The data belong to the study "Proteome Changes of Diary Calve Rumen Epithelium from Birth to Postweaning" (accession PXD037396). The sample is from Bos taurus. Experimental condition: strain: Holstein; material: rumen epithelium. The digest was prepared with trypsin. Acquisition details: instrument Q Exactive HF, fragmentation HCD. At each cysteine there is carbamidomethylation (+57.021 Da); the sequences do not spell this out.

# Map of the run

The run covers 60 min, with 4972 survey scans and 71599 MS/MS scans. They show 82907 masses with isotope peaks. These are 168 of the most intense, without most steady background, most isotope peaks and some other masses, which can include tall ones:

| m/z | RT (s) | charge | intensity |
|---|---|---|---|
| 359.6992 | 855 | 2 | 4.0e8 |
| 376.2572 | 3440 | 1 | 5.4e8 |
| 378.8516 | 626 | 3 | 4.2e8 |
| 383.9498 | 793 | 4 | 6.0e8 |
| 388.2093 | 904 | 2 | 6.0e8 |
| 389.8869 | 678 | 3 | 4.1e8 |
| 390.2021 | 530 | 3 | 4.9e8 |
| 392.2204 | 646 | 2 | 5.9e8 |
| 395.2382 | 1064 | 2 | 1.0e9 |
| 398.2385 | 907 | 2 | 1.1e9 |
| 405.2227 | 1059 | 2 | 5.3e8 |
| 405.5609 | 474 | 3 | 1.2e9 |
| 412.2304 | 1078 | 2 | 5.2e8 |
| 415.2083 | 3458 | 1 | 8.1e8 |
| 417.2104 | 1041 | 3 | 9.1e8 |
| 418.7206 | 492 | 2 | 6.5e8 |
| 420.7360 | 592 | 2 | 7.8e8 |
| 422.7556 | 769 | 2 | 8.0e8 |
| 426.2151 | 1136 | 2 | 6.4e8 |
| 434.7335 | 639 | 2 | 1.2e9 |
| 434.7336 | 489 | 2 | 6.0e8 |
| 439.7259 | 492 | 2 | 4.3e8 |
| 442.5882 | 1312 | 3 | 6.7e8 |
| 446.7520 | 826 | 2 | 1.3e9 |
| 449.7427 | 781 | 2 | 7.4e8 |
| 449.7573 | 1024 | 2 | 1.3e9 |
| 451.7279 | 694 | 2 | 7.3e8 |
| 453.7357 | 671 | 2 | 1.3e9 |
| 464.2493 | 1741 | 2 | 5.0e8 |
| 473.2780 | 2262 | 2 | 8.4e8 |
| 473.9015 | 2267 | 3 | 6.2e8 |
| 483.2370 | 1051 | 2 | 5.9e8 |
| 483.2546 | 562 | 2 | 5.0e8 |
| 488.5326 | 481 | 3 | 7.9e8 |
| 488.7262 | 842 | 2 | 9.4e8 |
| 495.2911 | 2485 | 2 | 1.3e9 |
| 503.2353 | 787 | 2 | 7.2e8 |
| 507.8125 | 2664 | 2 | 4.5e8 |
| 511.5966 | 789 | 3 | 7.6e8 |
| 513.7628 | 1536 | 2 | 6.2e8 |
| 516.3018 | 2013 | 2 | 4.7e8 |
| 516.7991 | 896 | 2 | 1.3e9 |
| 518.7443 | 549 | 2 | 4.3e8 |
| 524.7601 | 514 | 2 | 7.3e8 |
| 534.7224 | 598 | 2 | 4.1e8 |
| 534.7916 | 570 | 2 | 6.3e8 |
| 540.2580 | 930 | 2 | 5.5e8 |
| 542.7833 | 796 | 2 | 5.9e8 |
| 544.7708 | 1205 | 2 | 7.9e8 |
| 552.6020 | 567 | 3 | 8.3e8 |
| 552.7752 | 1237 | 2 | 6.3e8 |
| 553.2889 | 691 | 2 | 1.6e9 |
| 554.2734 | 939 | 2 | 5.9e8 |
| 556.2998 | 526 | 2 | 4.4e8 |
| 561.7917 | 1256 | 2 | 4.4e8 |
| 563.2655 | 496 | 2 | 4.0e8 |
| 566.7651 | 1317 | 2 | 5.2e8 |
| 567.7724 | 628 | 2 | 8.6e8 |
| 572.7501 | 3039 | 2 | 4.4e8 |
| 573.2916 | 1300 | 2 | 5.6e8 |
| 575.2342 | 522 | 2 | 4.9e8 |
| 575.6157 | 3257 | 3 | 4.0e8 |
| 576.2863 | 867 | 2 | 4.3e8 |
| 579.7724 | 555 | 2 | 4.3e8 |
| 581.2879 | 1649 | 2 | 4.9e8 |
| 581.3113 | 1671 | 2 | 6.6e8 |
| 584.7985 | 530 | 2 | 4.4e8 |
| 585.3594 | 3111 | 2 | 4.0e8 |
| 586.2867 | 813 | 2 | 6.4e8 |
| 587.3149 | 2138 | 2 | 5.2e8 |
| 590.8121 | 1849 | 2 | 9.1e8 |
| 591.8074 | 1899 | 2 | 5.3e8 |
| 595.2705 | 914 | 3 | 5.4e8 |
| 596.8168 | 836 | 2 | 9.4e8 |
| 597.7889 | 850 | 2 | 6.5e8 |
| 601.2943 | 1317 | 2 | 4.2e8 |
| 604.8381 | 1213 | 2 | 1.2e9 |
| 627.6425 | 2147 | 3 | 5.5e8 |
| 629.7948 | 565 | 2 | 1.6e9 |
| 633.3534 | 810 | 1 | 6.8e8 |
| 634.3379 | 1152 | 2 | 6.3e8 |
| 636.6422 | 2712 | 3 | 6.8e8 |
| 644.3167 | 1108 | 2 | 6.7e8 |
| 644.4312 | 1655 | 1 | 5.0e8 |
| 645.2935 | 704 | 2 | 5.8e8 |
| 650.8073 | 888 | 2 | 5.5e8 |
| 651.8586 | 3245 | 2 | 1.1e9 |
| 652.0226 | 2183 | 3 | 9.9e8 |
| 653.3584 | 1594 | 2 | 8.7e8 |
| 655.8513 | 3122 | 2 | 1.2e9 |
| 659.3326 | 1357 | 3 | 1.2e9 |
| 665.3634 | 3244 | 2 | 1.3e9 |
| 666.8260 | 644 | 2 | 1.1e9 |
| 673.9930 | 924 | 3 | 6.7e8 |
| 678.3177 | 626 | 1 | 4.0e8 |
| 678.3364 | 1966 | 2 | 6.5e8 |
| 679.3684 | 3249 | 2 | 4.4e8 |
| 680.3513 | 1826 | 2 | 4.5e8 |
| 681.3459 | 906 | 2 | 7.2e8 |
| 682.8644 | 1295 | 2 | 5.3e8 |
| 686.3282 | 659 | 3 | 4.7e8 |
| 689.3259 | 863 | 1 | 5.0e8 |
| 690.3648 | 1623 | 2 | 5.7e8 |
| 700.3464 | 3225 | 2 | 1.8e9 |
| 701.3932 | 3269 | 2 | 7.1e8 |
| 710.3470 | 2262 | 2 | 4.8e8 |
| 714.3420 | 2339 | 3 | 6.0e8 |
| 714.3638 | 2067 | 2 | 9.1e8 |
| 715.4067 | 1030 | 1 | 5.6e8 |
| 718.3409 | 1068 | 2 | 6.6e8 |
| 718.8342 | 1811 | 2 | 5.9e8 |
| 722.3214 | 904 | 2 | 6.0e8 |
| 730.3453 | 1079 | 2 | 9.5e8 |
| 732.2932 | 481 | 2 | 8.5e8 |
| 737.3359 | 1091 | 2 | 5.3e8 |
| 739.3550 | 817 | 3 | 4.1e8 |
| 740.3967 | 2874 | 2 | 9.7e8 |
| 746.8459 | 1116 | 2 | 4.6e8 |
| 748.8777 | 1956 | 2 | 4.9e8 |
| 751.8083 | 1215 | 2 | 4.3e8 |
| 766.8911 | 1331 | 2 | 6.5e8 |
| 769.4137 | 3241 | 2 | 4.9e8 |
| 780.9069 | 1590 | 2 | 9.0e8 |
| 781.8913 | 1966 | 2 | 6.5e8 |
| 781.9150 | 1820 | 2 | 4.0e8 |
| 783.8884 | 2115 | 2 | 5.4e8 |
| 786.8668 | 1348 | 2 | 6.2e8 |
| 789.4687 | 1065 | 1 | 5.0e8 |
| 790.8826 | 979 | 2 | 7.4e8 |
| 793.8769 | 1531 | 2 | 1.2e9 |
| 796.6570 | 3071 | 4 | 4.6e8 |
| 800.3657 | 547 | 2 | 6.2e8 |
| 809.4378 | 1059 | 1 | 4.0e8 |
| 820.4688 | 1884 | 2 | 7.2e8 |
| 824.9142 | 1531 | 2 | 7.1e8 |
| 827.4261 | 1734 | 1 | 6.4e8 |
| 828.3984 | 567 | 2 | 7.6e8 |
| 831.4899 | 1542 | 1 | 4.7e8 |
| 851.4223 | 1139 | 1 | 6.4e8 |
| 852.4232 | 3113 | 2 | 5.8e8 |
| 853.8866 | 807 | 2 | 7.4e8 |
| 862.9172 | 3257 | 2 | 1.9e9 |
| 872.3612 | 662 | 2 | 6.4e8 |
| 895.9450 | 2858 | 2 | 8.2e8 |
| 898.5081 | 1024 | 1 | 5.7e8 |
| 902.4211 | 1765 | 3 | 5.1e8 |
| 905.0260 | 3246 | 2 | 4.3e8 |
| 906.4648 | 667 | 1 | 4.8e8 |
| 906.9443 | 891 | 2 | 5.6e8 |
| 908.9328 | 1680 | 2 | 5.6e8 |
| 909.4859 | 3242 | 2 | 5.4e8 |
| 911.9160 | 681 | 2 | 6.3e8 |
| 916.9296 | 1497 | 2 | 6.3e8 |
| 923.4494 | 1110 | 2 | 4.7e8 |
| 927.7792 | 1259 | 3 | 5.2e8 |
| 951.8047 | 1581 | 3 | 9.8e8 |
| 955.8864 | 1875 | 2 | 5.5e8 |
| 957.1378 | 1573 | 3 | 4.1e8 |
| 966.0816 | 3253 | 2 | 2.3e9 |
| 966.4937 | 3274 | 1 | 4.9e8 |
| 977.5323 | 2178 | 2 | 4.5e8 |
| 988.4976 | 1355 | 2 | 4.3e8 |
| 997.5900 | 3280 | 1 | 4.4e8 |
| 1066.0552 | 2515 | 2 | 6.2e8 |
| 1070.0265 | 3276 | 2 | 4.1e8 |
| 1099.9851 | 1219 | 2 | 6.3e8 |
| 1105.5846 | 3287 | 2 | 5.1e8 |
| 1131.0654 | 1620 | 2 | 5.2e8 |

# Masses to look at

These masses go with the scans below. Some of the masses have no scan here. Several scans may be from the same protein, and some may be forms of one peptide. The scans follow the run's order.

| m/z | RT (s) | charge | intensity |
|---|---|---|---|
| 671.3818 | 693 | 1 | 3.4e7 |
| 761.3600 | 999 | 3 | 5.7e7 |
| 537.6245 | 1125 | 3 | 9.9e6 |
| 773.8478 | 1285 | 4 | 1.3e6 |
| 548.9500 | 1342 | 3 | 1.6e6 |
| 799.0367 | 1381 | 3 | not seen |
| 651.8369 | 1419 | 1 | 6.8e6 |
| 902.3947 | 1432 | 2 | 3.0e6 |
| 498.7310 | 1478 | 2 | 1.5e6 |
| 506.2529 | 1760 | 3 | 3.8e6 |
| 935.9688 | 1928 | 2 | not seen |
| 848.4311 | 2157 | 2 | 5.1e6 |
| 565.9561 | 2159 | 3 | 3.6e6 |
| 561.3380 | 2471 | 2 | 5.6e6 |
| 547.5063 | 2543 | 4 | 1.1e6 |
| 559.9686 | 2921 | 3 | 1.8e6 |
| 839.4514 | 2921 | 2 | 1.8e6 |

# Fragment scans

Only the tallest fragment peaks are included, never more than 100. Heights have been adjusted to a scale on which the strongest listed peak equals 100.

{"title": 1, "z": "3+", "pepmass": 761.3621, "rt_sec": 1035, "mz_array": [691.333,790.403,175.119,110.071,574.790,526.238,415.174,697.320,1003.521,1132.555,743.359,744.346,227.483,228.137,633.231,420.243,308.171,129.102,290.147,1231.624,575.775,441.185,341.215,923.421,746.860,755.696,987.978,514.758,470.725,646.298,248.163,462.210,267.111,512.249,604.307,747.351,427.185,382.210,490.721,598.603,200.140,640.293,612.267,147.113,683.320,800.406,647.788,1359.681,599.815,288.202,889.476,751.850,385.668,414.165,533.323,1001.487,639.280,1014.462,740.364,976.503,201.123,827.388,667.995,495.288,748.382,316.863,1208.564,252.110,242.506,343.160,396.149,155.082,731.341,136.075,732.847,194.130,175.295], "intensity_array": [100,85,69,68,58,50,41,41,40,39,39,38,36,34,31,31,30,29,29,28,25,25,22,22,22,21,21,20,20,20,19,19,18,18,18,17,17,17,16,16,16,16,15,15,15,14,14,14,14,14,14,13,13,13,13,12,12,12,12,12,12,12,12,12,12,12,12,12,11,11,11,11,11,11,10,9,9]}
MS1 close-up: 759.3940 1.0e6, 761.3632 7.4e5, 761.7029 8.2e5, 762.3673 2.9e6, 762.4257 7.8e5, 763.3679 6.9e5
Marked peaks: y1 +R = 175.119 | y6 = 604.307 | y7 +S = 691.333 | y8 +V = 790.403 | y9 +V = 889.476 | y10 +N = 1003.521 | y11 +E = 1132.555 | y12 +V = 1231.624 | y13 +Q = 1359.681 | y18++ = 987.978 | b3 +VAH = 308.171 | b8 = 923.421 | b8++ = 462.210 | b9++ +Q = 526.238 | b10++ +V = 575.775 | b11++ +E = 640.293 | b12++ +N = 697.320 | b13++ +V = 746.860 | y14-NH3++ = 740.364 | precursor-NH3+++ = 755.696 | GP internal = 155.082 | HN internal = 252.110 | VEN internal = 343.160 | HNY internal = 415.174 | imm(H) = 110.071 | imm(Y) = 136.075
Peptide matches:
1) VAHNYNSHQVENVVSSSGPTR (good, 90%)
Source protein: Laminin subunit beta 3 (LAMB3, F1MMK1)

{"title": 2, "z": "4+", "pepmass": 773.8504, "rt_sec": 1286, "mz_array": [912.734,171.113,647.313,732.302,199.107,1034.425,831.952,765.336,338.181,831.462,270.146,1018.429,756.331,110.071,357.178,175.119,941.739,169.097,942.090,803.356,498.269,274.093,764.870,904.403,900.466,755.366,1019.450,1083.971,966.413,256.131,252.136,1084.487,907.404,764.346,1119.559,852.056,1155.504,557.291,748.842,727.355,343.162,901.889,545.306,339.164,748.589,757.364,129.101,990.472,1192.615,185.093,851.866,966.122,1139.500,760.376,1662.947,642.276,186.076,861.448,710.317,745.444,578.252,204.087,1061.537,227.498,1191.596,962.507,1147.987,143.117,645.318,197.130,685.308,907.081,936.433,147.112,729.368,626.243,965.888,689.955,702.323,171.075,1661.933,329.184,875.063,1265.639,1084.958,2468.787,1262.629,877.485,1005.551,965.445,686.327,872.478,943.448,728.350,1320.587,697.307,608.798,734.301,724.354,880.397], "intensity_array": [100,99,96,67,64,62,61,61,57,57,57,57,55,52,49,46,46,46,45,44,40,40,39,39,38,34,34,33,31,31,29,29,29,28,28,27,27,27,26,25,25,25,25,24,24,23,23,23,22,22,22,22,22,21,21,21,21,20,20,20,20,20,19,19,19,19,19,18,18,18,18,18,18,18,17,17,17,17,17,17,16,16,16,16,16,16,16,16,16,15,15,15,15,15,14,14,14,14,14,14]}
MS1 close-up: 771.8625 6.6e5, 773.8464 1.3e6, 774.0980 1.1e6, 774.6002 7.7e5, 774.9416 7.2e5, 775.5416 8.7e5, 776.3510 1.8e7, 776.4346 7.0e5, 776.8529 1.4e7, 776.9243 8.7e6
Marked peaks: y1 +R = 175.119 | y6 = 732.302 | y7 +A = 803.356 | y8 +T = 904.403 | y9 +N = 1018.429 | y10 +H = 1155.504 | y10++ = 578.252 | y11++ +Q = 642.276 | y16++ = 965.888 | y17++ +H = 1034.425 | y17+++ = 689.955 | y18++ +V = 1083.971 | y19++ +Q = 1147.987 | y23+++ = 880.397 | y24+++ +P = 912.734 | y25+++ +S = 941.739 | y26+++ +A = 965.445 | y27++++ +P = 748.589 | b2 +TP = 199.107 | b3 +A = 270.146 | b4 +S = 357.178 | y19-NH3++ = 1139.500 | b3-H2O = 252.136 | b4-H2O = 339.164 | a2 = 171.113 | a4 = 329.184 | PAS internal = 256.131 | ASPS internal = 343.162 | imm(H) = 110.071 | y27++++ M+1 = 748.842
Peptide matches:
1) TPASPSSAVQVHEVCVCQHNTAGPNCER (firm, 99%)
Source protein: Laminin subunit beta 3 (LAMB3, F1MMK1)

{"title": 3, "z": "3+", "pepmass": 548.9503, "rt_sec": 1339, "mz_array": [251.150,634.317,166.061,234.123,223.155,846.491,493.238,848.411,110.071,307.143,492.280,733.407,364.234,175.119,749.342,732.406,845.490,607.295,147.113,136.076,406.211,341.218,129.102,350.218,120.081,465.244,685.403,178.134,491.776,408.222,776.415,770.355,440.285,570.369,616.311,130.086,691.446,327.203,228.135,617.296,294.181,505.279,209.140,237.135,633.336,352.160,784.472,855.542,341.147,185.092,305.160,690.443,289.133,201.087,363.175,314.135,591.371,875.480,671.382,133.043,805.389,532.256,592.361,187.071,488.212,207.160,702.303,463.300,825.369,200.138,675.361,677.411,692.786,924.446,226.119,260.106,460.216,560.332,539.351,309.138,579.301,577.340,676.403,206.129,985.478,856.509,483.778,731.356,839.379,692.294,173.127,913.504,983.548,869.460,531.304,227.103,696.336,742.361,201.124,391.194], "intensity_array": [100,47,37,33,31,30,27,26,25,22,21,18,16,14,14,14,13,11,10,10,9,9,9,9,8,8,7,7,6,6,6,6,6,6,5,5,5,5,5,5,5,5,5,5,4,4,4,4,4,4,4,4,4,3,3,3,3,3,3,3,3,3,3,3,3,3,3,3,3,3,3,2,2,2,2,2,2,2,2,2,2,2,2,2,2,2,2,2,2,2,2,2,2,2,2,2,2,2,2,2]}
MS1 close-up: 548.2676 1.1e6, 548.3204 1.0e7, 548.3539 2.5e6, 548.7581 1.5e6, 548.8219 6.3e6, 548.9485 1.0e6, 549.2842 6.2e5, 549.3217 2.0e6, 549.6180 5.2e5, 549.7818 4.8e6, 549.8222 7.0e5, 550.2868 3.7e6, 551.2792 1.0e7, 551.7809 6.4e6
Marked peaks: y1 +K = 147.113 | y5 = 560.332 | y6 +D = 675.361 | y7 +T = 776.415 | y8 +V = 875.480 | b4 = 363.175 | b6 +PF = 607.295 | b7 +Y = 770.355 | y1-H2O = 129.102 | y1-NH3 = 130.086 | a6 = 579.301 | a7 = 742.361 | imm(H) = 110.071 | imm(F) = 120.081 | imm(Y) = 136.076
Peptide matches:
1) HAGPPFYVTDGEVKK (good, 90%)
Source protein: Thiopurine S-methyltransferase (TPMT, Q17QQ2)

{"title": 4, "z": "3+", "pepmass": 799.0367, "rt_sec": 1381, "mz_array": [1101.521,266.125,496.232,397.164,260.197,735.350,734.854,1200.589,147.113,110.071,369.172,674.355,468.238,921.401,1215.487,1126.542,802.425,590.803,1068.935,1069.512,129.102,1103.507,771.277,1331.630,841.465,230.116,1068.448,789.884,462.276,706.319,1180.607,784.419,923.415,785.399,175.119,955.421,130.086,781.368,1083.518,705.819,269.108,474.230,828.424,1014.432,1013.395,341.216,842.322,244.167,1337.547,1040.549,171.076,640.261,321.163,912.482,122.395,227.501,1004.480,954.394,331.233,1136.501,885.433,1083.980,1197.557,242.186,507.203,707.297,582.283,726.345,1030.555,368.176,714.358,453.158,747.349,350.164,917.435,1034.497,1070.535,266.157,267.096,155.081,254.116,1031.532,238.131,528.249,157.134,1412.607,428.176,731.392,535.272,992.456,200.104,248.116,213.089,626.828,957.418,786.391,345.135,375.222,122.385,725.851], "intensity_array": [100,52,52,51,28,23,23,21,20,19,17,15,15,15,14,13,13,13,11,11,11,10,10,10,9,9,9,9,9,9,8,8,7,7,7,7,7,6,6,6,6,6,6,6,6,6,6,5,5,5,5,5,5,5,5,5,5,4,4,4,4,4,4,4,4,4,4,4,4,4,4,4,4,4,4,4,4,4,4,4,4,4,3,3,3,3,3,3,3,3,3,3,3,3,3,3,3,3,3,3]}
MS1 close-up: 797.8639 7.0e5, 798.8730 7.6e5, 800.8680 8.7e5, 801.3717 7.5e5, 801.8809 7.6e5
Marked peaks: y1 +K = 147.113 | y2 +I = 260.197 | y3 +D = 375.222 | y6 +QEV = 731.392 | y7 +A = 802.425 | y11 = 1180.607 | y11++ = 590.803 | b2 +TQ = 230.116 | b3 +D = 345.135 | b6 +ECH = 771.277 | b8 +IE = 1013.395 | b8++ = 507.203 | b10 +MA = 1215.487 | b19++ = 1068.448 | y1-H2O = 129.102 | y1-NH3 = 130.086 | y2-H2O = 242.186 | y6-NH3 = 714.358 | y7-H2O = 784.419 | y7-NH3 = 785.399 | y11-NH3++ = 582.283 | y14-H2O++ = 747.349 | b2-NH3 = 213.089 | imm(H) = 110.071
Peptide matches:
1) TQDECHIEMAPGSHAQEVDIK (good, 90%)
Source protein: Podocalyxin (PODXL, F1MLI8)

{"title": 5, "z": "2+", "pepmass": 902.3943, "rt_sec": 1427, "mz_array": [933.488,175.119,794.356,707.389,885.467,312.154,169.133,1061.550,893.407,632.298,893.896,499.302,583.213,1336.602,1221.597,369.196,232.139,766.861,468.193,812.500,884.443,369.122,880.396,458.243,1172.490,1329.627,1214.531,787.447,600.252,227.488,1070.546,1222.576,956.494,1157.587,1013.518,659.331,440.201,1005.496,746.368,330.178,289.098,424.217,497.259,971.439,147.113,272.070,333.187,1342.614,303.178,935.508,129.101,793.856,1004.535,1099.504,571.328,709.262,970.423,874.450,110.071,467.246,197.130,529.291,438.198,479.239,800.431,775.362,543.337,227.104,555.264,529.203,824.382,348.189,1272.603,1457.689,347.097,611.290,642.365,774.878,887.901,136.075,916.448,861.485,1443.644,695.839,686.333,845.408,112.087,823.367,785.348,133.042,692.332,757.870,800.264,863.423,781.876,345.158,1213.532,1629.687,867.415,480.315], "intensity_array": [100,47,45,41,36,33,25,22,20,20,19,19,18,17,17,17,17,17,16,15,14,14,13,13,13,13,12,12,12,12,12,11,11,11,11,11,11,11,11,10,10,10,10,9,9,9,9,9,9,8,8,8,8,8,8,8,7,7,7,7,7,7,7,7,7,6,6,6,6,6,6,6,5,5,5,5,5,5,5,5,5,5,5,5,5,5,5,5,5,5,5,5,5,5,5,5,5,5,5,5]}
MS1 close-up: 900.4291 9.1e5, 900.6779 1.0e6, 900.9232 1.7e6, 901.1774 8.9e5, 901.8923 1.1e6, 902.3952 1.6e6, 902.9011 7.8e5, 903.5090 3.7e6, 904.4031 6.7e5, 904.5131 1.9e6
Marked peaks: y1 +R = 175.119 | y2 +G = 232.139 | y3 +A = 303.178 | y5 +PV = 499.302 | y6 +C = 659.331 | y7 +S = 746.368 | y9 +PL = 956.494 | y10 +G = 1013.518 | y11 +G = 1070.546 | y12 +S = 1157.587 | y13 +D = 1272.603 | y14 +G = 1329.627 | y15 +Q = 1457.689 | b3 +DAC = 347.097 | b17 = 1629.687 | imm(R-NH3) = 112.087 | imm(C(cam)) = 133.042
Peptide matches:
1) DACQGDSGGPLSCPVAGR (firm, 99%)
Source protein: tryptase (PRSS8, A0AAA9TPD0)

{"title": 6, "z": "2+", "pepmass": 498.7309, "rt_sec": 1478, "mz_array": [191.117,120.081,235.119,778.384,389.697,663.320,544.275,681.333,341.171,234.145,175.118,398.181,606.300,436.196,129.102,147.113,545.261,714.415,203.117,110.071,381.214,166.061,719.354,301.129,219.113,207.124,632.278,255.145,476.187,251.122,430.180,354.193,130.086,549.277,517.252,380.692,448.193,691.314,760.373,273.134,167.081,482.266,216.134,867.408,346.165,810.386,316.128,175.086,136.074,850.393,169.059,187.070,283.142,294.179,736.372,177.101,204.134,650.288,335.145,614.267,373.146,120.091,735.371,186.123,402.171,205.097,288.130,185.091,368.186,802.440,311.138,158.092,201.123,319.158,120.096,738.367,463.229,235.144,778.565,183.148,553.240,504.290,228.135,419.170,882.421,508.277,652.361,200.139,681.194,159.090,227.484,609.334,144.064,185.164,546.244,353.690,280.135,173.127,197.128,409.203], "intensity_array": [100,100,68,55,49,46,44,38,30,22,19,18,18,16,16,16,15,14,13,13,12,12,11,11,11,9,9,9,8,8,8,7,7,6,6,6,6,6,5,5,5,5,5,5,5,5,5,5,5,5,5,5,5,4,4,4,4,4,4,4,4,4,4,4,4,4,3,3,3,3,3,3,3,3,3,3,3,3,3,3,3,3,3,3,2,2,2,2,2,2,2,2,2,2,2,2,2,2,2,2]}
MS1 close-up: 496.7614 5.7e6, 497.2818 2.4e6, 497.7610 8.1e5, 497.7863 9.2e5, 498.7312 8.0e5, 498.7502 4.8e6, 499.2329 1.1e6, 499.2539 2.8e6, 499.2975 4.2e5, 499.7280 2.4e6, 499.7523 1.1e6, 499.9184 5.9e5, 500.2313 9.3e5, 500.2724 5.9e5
Marked peaks: y1 +R = 175.118 | y2 +C = 335.145 | y3 +T = 436.196 | y4 +L = 549.277 | y5 +G = 606.300 | y6 +G = 663.320 | y7 +F = 810.386 | y8 +G = 867.408 | b2 +EG = 187.070 | y1-NH3 = 158.092 | y3-NH3 = 419.170 | b2-H2O = 169.059 | b3-H2O = 316.128 | b4-H2O = 373.146 | GGL internal = 228.135 | imm(F) = 120.081
Peptide matches:
1) EGFGGLTCR (firm, 99%)
Source protein: Laminin subunit beta 3 (LAMB3, F1MMK1)

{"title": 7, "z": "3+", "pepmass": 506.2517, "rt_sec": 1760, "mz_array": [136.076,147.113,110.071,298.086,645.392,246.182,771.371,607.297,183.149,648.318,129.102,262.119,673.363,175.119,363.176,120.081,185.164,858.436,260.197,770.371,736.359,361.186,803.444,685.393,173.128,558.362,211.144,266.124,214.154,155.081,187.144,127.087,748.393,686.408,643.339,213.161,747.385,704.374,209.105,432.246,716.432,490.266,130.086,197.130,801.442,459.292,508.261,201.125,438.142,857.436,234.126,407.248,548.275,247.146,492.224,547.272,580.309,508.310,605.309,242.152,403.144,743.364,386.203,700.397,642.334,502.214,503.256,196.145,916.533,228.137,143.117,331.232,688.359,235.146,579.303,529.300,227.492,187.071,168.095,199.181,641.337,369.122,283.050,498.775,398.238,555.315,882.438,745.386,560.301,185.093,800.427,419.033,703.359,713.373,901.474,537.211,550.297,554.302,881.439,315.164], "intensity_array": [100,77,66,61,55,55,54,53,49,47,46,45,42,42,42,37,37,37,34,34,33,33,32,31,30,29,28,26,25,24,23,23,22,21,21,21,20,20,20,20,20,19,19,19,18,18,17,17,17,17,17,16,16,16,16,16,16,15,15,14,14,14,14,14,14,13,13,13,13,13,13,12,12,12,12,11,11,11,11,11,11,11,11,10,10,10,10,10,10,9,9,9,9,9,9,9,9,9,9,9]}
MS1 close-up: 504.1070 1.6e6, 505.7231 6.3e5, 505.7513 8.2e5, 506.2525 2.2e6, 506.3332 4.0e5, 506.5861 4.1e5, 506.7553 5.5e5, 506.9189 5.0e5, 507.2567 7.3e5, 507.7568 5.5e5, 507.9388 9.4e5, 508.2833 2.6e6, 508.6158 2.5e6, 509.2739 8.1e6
Compared with scan 3, this peptide measures about 128.10 Da lighter. Recurring here: scan 3's b4, b6, b7 and y1. Shifted by that mass: scan 3's y5 to 432.246 (y4 here), y6 to 547.272 (y5 here), y7 to 648.318 (y6 here), y8 to 747.385 (y7 here).
Marked peaks: y1 +K = 147.113 | y2 +V = 246.182 | y4 +GE = 432.246 | y5 +D = 547.272 | y6 +T = 648.318 | y7 +V = 747.385 | b2 +HA = 209.105 | b3 +G = 266.124 | b4 +P = 363.176 | b6 +PF = 607.297 | b7 +Y = 770.371 | y1-H2O = 129.102 | y1-NH3 = 130.086 | a6 = 579.303 | TDGE internal = 403.144 | imm(H) = 110.071 | imm(F) = 120.081 | imm(Y) = 136.076
Peptide matches:
1) HAGPPFYVTDGEVK (firm, 99%)
Source protein: Thiopurine S-methyltransferase (TPMT, Q17QQ2)

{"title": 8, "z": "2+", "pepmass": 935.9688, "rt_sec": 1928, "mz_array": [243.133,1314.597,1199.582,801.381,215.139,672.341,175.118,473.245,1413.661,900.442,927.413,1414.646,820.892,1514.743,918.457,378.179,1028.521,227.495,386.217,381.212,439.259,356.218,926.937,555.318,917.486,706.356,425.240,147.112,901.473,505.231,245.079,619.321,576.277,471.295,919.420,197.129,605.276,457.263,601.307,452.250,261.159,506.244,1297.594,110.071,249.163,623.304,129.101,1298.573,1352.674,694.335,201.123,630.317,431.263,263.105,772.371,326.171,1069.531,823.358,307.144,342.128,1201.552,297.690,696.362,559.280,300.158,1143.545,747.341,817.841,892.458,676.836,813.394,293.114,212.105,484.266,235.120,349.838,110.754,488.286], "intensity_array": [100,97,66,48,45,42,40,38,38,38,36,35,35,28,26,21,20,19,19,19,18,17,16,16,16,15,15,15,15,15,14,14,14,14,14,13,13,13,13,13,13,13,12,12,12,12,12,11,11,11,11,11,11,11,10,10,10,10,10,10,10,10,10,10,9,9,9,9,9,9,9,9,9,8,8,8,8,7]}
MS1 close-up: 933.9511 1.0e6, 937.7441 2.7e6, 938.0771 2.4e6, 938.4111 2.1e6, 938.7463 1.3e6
Marked peaks: y1 +R = 175.118 | y3 +PN = 386.217 | y4 +S = 473.245 | y5 +Q = 601.307 | y6 +A = 672.341 | y7 +E = 801.381 | y8 +V = 900.442 | y9 +Q = 1028.521 | y11 +GN = 1199.582 | y12 +D = 1314.597 | y13 +V = 1413.661 | y14 +T = 1514.743 | b2 +IE = 243.133 | b3 +L = 356.218 | b4 +T = 457.263 | y9-NH3++ = 506.244 | y12-NH3 = 1297.594 | b4-H2O = 439.259 | a2 = 215.139 | precursor-NH3++ = 926.937 | TV internal = 201.123
Peptide matches:
1) IELTVDGNQVEAQSPNR with an M+1 precursor (firm, 99%)
Source protein: Laminin subunit alpha-2 (LAMA2, F1MMT2)

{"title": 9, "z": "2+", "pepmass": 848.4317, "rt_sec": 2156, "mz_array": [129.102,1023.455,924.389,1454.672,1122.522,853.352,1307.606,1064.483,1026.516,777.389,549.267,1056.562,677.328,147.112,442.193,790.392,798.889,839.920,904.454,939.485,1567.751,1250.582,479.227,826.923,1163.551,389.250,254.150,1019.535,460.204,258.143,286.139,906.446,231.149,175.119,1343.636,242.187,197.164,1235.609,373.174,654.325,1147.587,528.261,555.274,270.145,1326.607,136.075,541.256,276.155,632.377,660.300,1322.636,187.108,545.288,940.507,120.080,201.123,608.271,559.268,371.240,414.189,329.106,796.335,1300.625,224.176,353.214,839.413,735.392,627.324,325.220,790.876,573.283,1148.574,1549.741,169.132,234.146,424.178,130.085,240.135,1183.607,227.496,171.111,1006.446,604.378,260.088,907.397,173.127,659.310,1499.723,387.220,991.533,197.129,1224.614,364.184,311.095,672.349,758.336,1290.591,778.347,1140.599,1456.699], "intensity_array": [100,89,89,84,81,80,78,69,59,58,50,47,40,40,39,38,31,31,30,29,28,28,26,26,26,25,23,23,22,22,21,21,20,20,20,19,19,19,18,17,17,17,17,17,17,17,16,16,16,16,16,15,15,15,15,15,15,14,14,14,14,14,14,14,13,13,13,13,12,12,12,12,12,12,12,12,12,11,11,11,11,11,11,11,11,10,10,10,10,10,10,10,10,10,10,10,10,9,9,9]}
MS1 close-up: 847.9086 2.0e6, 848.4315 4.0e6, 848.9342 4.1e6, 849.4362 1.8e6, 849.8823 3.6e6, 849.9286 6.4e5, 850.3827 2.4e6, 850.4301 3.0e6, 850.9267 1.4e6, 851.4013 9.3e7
Marked peaks: y1 +K = 147.112 | y2 +E = 276.155 | y4 +CL = 549.267 | y5 +Q = 677.328 | y7 +NI = 904.454 | y8 +C = 1064.483 | y9 +V = 1163.551 | y10 +S = 1250.582 | y12 +FG = 1454.672 | y13 +L = 1567.751 | b2 +KL = 242.187 | b3 +F = 389.250 | b6 +GSV = 632.377 | b8 +CN = 906.446 | b9 +I = 1019.535 | b10 +Q = 1147.587 | b11 +C = 1307.606 | b13 +LE = 1549.741 | y1-H2O = 129.102 | y1-NH3 = 130.085 | y2-H2O = 258.143 | y5-H2O = 659.310 | y5-NH3 = 660.300 | b2-H2O = 224.176 | b3-H2O = 371.240 | b11-NH3 = 1290.591 | a6 = 604.378 | a9 = 991.533 | precursor-H2O++ = 839.413 | precursor-NH3++ = 839.920 | imm(F) = 120.080
Peptide matches:
1) KLFGSVCNIQCLEK (firm, 99%)
Source protein: Thiopurine S-methyltransferase (TPMT, Q17QQ2)

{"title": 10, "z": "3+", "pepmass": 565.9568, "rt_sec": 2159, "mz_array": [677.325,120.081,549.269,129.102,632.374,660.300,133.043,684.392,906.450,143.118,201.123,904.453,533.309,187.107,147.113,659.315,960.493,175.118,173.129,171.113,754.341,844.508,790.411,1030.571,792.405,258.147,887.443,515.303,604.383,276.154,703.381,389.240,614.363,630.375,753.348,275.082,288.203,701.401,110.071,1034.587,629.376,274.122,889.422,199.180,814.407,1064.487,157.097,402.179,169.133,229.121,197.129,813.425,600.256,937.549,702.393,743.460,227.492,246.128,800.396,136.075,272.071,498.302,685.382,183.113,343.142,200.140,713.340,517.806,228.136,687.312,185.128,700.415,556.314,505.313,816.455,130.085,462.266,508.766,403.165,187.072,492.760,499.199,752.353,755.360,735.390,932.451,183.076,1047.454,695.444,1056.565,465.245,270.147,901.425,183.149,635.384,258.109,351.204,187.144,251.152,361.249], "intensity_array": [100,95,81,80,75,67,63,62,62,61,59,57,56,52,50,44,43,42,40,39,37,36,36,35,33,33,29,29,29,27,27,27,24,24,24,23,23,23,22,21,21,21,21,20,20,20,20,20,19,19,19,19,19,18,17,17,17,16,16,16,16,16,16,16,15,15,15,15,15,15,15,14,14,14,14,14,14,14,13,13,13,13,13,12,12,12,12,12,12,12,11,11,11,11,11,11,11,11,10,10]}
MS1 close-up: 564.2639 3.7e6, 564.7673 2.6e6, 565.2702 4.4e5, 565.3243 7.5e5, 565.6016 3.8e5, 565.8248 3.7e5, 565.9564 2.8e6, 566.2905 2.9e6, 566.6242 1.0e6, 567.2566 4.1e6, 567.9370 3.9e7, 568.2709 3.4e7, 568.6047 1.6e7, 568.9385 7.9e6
The same neutral mass as scan 9, at another charge and at about the same time. Recurring here: scan 9's b6, b8, y1, y2, y4, y5, y7 and y8.
Marked peaks: y1 +K = 147.113 | y2 +E = 276.154 | y3 +L = 389.240 | y4 +C = 549.269 | y5 +Q = 677.325 | y6 +I = 790.411 | y7 +N = 904.453 | y8 +C = 1064.487 | b5 = 533.309 | b6 +V = 632.374 | b7 +C = 792.405 | b8 +N = 906.450 | y1-H2O = 129.102 | y1-NH3 = 130.085 | y2-H2O = 258.147 | y5-H2O = 659.315 | y5-NH3 = 660.300 | y8-NH3 = 1047.454 | b5-H2O = 515.303 | b6-H2O = 614.363 | b8-NH3 = 889.422 | a5 = 505.313 | a6 = 604.383 | IQC internal = 402.179 | CLE internal = 403.165 | imm(F) = 120.081 | imm(C(cam)) = 133.043
Peptide matches:
1) KLFGSVCNIQCLEK (firm, 99%)
Source protein: Thiopurine S-methyltransferase (TPMT, Q17QQ2)

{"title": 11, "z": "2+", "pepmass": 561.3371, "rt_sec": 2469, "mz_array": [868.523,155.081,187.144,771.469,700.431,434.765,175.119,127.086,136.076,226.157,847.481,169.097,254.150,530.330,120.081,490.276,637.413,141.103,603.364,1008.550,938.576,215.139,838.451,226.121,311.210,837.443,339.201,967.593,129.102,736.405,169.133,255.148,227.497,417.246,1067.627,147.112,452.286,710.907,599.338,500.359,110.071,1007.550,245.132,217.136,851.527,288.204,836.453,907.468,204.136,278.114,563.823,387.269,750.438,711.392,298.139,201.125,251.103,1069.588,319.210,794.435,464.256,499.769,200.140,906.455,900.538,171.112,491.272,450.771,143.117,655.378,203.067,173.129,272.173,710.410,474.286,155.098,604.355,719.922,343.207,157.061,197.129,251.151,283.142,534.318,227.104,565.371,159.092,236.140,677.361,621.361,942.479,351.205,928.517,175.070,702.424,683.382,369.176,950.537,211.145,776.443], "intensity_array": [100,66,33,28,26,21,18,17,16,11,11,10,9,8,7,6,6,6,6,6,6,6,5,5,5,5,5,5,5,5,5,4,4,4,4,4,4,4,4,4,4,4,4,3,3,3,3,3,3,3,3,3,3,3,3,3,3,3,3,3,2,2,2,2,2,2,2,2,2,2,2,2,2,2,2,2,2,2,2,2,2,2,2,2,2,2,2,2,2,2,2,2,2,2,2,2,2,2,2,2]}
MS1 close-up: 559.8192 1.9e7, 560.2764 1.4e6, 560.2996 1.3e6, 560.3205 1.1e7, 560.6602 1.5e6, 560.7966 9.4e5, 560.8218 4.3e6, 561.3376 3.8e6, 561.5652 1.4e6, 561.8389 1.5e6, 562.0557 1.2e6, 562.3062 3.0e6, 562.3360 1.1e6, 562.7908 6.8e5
Marked peaks: y1 +R = 175.119 | y3 +IE = 417.246 | y4 +L = 530.330 | y6 +GL = 700.431 | y7 +A = 771.469 | y8 +P = 868.523 | y8++ = 434.765 | y9 +V = 967.593 | b2 +GP = 155.081 | b3 +V = 254.150 | b4 +P = 351.205 | b3-H2O = 236.140 | a2 = 127.086 | a3 = 226.157 | PA-CO internal = 141.103 | GL-CO internal = 143.117 | PA internal = 169.097 | PV-CO internal = 169.133 | GL internal = 171.112 | PV internal = 197.129 | PAG internal = 226.121 | PAGL internal = 339.201 | PAGLL internal = 452.286 | PAGLLI internal = 565.371
Peptide matches:
1) GPVPAGLLIER (firm, 99%)
Source protein: Laminin subunit beta 3 (LAMB3, F1MMK1)

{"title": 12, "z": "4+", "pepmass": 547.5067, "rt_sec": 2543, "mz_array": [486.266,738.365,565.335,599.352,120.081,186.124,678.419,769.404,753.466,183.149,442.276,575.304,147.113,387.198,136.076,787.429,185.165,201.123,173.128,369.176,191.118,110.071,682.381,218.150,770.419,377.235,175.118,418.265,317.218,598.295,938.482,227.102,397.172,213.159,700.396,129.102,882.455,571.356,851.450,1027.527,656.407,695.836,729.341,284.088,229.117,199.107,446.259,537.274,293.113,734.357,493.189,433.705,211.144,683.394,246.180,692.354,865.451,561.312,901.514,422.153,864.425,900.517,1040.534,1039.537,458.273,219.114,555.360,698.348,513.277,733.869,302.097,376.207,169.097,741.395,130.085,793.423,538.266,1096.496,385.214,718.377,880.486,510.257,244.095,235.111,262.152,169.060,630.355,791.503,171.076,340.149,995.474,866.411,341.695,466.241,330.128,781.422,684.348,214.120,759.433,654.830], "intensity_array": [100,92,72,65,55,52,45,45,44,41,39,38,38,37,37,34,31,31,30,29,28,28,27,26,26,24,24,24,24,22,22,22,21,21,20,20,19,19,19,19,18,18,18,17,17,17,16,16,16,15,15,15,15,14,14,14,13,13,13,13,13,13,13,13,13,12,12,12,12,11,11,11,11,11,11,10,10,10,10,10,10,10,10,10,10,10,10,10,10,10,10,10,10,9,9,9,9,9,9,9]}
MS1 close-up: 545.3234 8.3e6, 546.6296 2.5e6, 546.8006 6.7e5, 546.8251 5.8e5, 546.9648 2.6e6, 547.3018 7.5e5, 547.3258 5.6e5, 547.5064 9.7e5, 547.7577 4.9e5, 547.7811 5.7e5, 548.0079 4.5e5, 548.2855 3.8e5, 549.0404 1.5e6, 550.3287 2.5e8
Marked peaks: y1 +R = 175.118 | y6 = 598.295 | y7 +M = 729.341 | y8 +H = 866.411 | y8++ = 433.705 | y10 +TE = 1096.496 | y12++ +LV = 654.830 | y13++ +S = 698.348 | y14++ +A = 733.869 | b2 +AF = 219.114 | a2 = 191.118 | imm(H) = 110.071 | imm(F) = 120.081
Peptide matches:
1) AFDQQMASLVTEHMAGHGTR (good, 90%)
Source protein: Thioredoxin reductase 2, mitochondrial (TXNRD2, Q9N2I8)
Looks chimeric with: RTEVLTSLYEEAVK [z=3] - y1 = 147.113 | y2 = 246.180 | y3 = 317.218 | b3 = 387.198 | y4 = 446.259 | b4 = 486.266 | y5 = 575.304 | b5 = 599.352 | b6 = 700.396 | y6 = 738.365 | b7 = 787.429 | y7 = 851.450 | b8 = 900.517 | y8 = 938.482 | y9 = 1039.537

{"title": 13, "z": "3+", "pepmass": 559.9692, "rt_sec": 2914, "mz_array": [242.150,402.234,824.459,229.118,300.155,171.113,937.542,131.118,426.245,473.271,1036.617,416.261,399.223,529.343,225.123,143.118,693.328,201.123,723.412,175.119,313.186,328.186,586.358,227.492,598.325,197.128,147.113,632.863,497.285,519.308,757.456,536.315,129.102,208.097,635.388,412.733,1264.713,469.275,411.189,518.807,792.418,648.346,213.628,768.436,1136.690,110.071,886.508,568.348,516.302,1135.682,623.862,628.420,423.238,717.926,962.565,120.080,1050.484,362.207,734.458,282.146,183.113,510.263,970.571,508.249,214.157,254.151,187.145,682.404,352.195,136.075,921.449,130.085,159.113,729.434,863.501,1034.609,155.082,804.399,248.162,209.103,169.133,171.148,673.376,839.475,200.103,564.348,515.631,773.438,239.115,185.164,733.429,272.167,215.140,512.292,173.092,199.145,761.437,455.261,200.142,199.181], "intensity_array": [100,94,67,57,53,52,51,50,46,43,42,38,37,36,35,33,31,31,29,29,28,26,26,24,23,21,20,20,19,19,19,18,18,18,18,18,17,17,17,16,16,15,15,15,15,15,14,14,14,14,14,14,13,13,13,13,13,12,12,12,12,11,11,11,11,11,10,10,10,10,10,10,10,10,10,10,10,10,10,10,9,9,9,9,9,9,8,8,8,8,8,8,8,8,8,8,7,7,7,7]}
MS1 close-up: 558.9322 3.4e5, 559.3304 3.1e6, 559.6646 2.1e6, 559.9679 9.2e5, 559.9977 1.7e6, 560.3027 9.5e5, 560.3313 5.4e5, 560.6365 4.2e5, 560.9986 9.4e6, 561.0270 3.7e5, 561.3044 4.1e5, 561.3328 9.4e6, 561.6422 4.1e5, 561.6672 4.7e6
Marked peaks: y1 +R = 175.119 | y4 +GAL = 416.261 | y5 +L = 529.343 | y6 +V = 628.420 | y7 +E = 757.456 | y8 +E = 886.508 | b2 +AH = 209.103 | b5 +AVE = 508.249 | b7 +GQ = 693.328 | b9 +VE = 921.449 | b10 +E = 1050.484 | imm(H) = 110.071
Peptide matches:
1) AHAVEGQVEEVLGALR (good, 90%)
Source protein: Laminin subunit beta 3 (LAMB3, F1MMK1)
Looks chimeric with: LQAVEVVITHLAPGTK [z=3] - y1 = 147.113 | b2 = 242.150 | y2 = 248.162 | b3 = 313.186 | y4 = 402.234 | y5 = 473.271 | y6 = 586.358 | y7 = 723.412 | y8 = 824.459 | y9 = 937.542 | y10 = 1036.617 | y11 = 1135.682

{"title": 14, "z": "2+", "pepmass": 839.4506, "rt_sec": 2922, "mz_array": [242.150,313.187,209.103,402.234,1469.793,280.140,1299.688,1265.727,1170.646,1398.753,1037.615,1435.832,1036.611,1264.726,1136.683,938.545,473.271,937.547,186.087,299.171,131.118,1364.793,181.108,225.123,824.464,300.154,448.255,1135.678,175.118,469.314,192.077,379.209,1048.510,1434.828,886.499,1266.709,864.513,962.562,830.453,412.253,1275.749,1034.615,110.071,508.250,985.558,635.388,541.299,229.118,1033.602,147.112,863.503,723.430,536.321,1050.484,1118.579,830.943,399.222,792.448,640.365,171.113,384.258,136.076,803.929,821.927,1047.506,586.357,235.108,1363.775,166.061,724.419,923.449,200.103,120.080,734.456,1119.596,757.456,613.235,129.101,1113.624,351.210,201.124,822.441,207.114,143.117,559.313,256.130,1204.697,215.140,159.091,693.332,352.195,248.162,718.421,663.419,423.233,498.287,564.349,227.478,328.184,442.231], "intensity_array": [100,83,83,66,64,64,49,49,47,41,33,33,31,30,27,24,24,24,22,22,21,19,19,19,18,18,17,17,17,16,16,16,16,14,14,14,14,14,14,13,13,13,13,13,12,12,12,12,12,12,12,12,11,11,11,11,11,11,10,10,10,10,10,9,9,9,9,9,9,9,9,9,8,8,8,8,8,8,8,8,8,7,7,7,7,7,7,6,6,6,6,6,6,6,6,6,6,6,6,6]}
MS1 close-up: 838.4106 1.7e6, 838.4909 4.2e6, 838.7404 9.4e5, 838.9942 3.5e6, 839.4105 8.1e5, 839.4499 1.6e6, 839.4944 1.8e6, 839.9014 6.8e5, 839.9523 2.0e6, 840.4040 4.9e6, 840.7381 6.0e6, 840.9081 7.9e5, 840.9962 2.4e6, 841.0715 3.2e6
The same neutral mass as scan 13, at another charge and at about the same time. Shared peaks include that scan's b2, b5, b7, b10, y1, y7 and y8.
Marked peaks: y1 +R = 175.118 | y7 = 757.456 | y8 +E = 886.499 | y9 +V = 985.558 | y10 +Q = 1113.624 | y11 +G = 1170.646 | y12 +E = 1299.688 | y13 +V = 1398.753 | y14 +A = 1469.793 | y15++ +H = 803.929 | b2 +AH = 209.103 | b3 +A = 280.140 | b4 +V = 379.209 | b5 +E = 508.250 | b7 +GQ = 693.332 | b10 +VEE = 1050.484 | a2 = 181.108 | precursor-NH3++ = 830.943 | LGA internal = 242.150 | AVE internal = 300.154 | EVLG internal = 399.222 | imm(H) = 110.071
Peptide matches:
1) AHAVEGQVEEVLGALR (firm, 99%)
Source protein: Laminin subunit beta 3 (LAMB3, F1MMK1)

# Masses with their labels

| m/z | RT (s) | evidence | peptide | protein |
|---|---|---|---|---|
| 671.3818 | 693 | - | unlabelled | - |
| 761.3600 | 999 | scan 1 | VAHNYNSHQVENVVSSSGPTR | LAMB3 |
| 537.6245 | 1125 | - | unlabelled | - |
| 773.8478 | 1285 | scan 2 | TPASPSSAVQVHEVCVCQHNTAGPNCER | LAMB3 |
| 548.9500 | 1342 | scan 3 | HAGPPFYVTDGEVKK | TPMT |
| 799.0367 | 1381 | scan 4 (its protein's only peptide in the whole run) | TQDECHIEMAPGSHAQEVDIK | PODXL (rests on one peptide) |
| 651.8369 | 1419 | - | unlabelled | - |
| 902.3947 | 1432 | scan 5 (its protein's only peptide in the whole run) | DACQGDSGGPLSCPVAGR | PRSS8 (rests on one peptide) |
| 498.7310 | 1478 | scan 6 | EGFGGLTCR | LAMB3 |
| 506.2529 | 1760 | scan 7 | HAGPPFYVTDGEVK | TPMT |
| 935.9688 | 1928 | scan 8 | IELTVDGNQVEAQSPNR with an M+1 precursor | LAMA2 |
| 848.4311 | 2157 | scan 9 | KLFGSVCNIQCLEK | TPMT |
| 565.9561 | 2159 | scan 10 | KLFGSVCNIQCLEK | TPMT |
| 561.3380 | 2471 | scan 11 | GPVPAGLLIER | LAMB3 |
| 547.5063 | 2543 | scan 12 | AFDQQMASLVTEHMAGHGTR | TXNRD2 |
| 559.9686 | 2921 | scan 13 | AHAVEGQVEEVLGALR | LAMB3 |
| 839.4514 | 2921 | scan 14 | AHAVEGQVEEVLGALR | LAMB3 |

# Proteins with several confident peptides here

- Scans 1, 2, 6, 11, 13 and 14: 5 peptides of Laminin subunit beta 3 (LAMB3, F1MMK1). These scans cover residues 73-93, 125-135, 265-292, 504-512 and 973-988 of its 1172 residues.
- Scans 3, 7, 9 and 10: 3 peptides of Thiopurine S-methyltransferase (TPMT, Q17QQ2). These scans cover residues 192-219 of its 245 residues.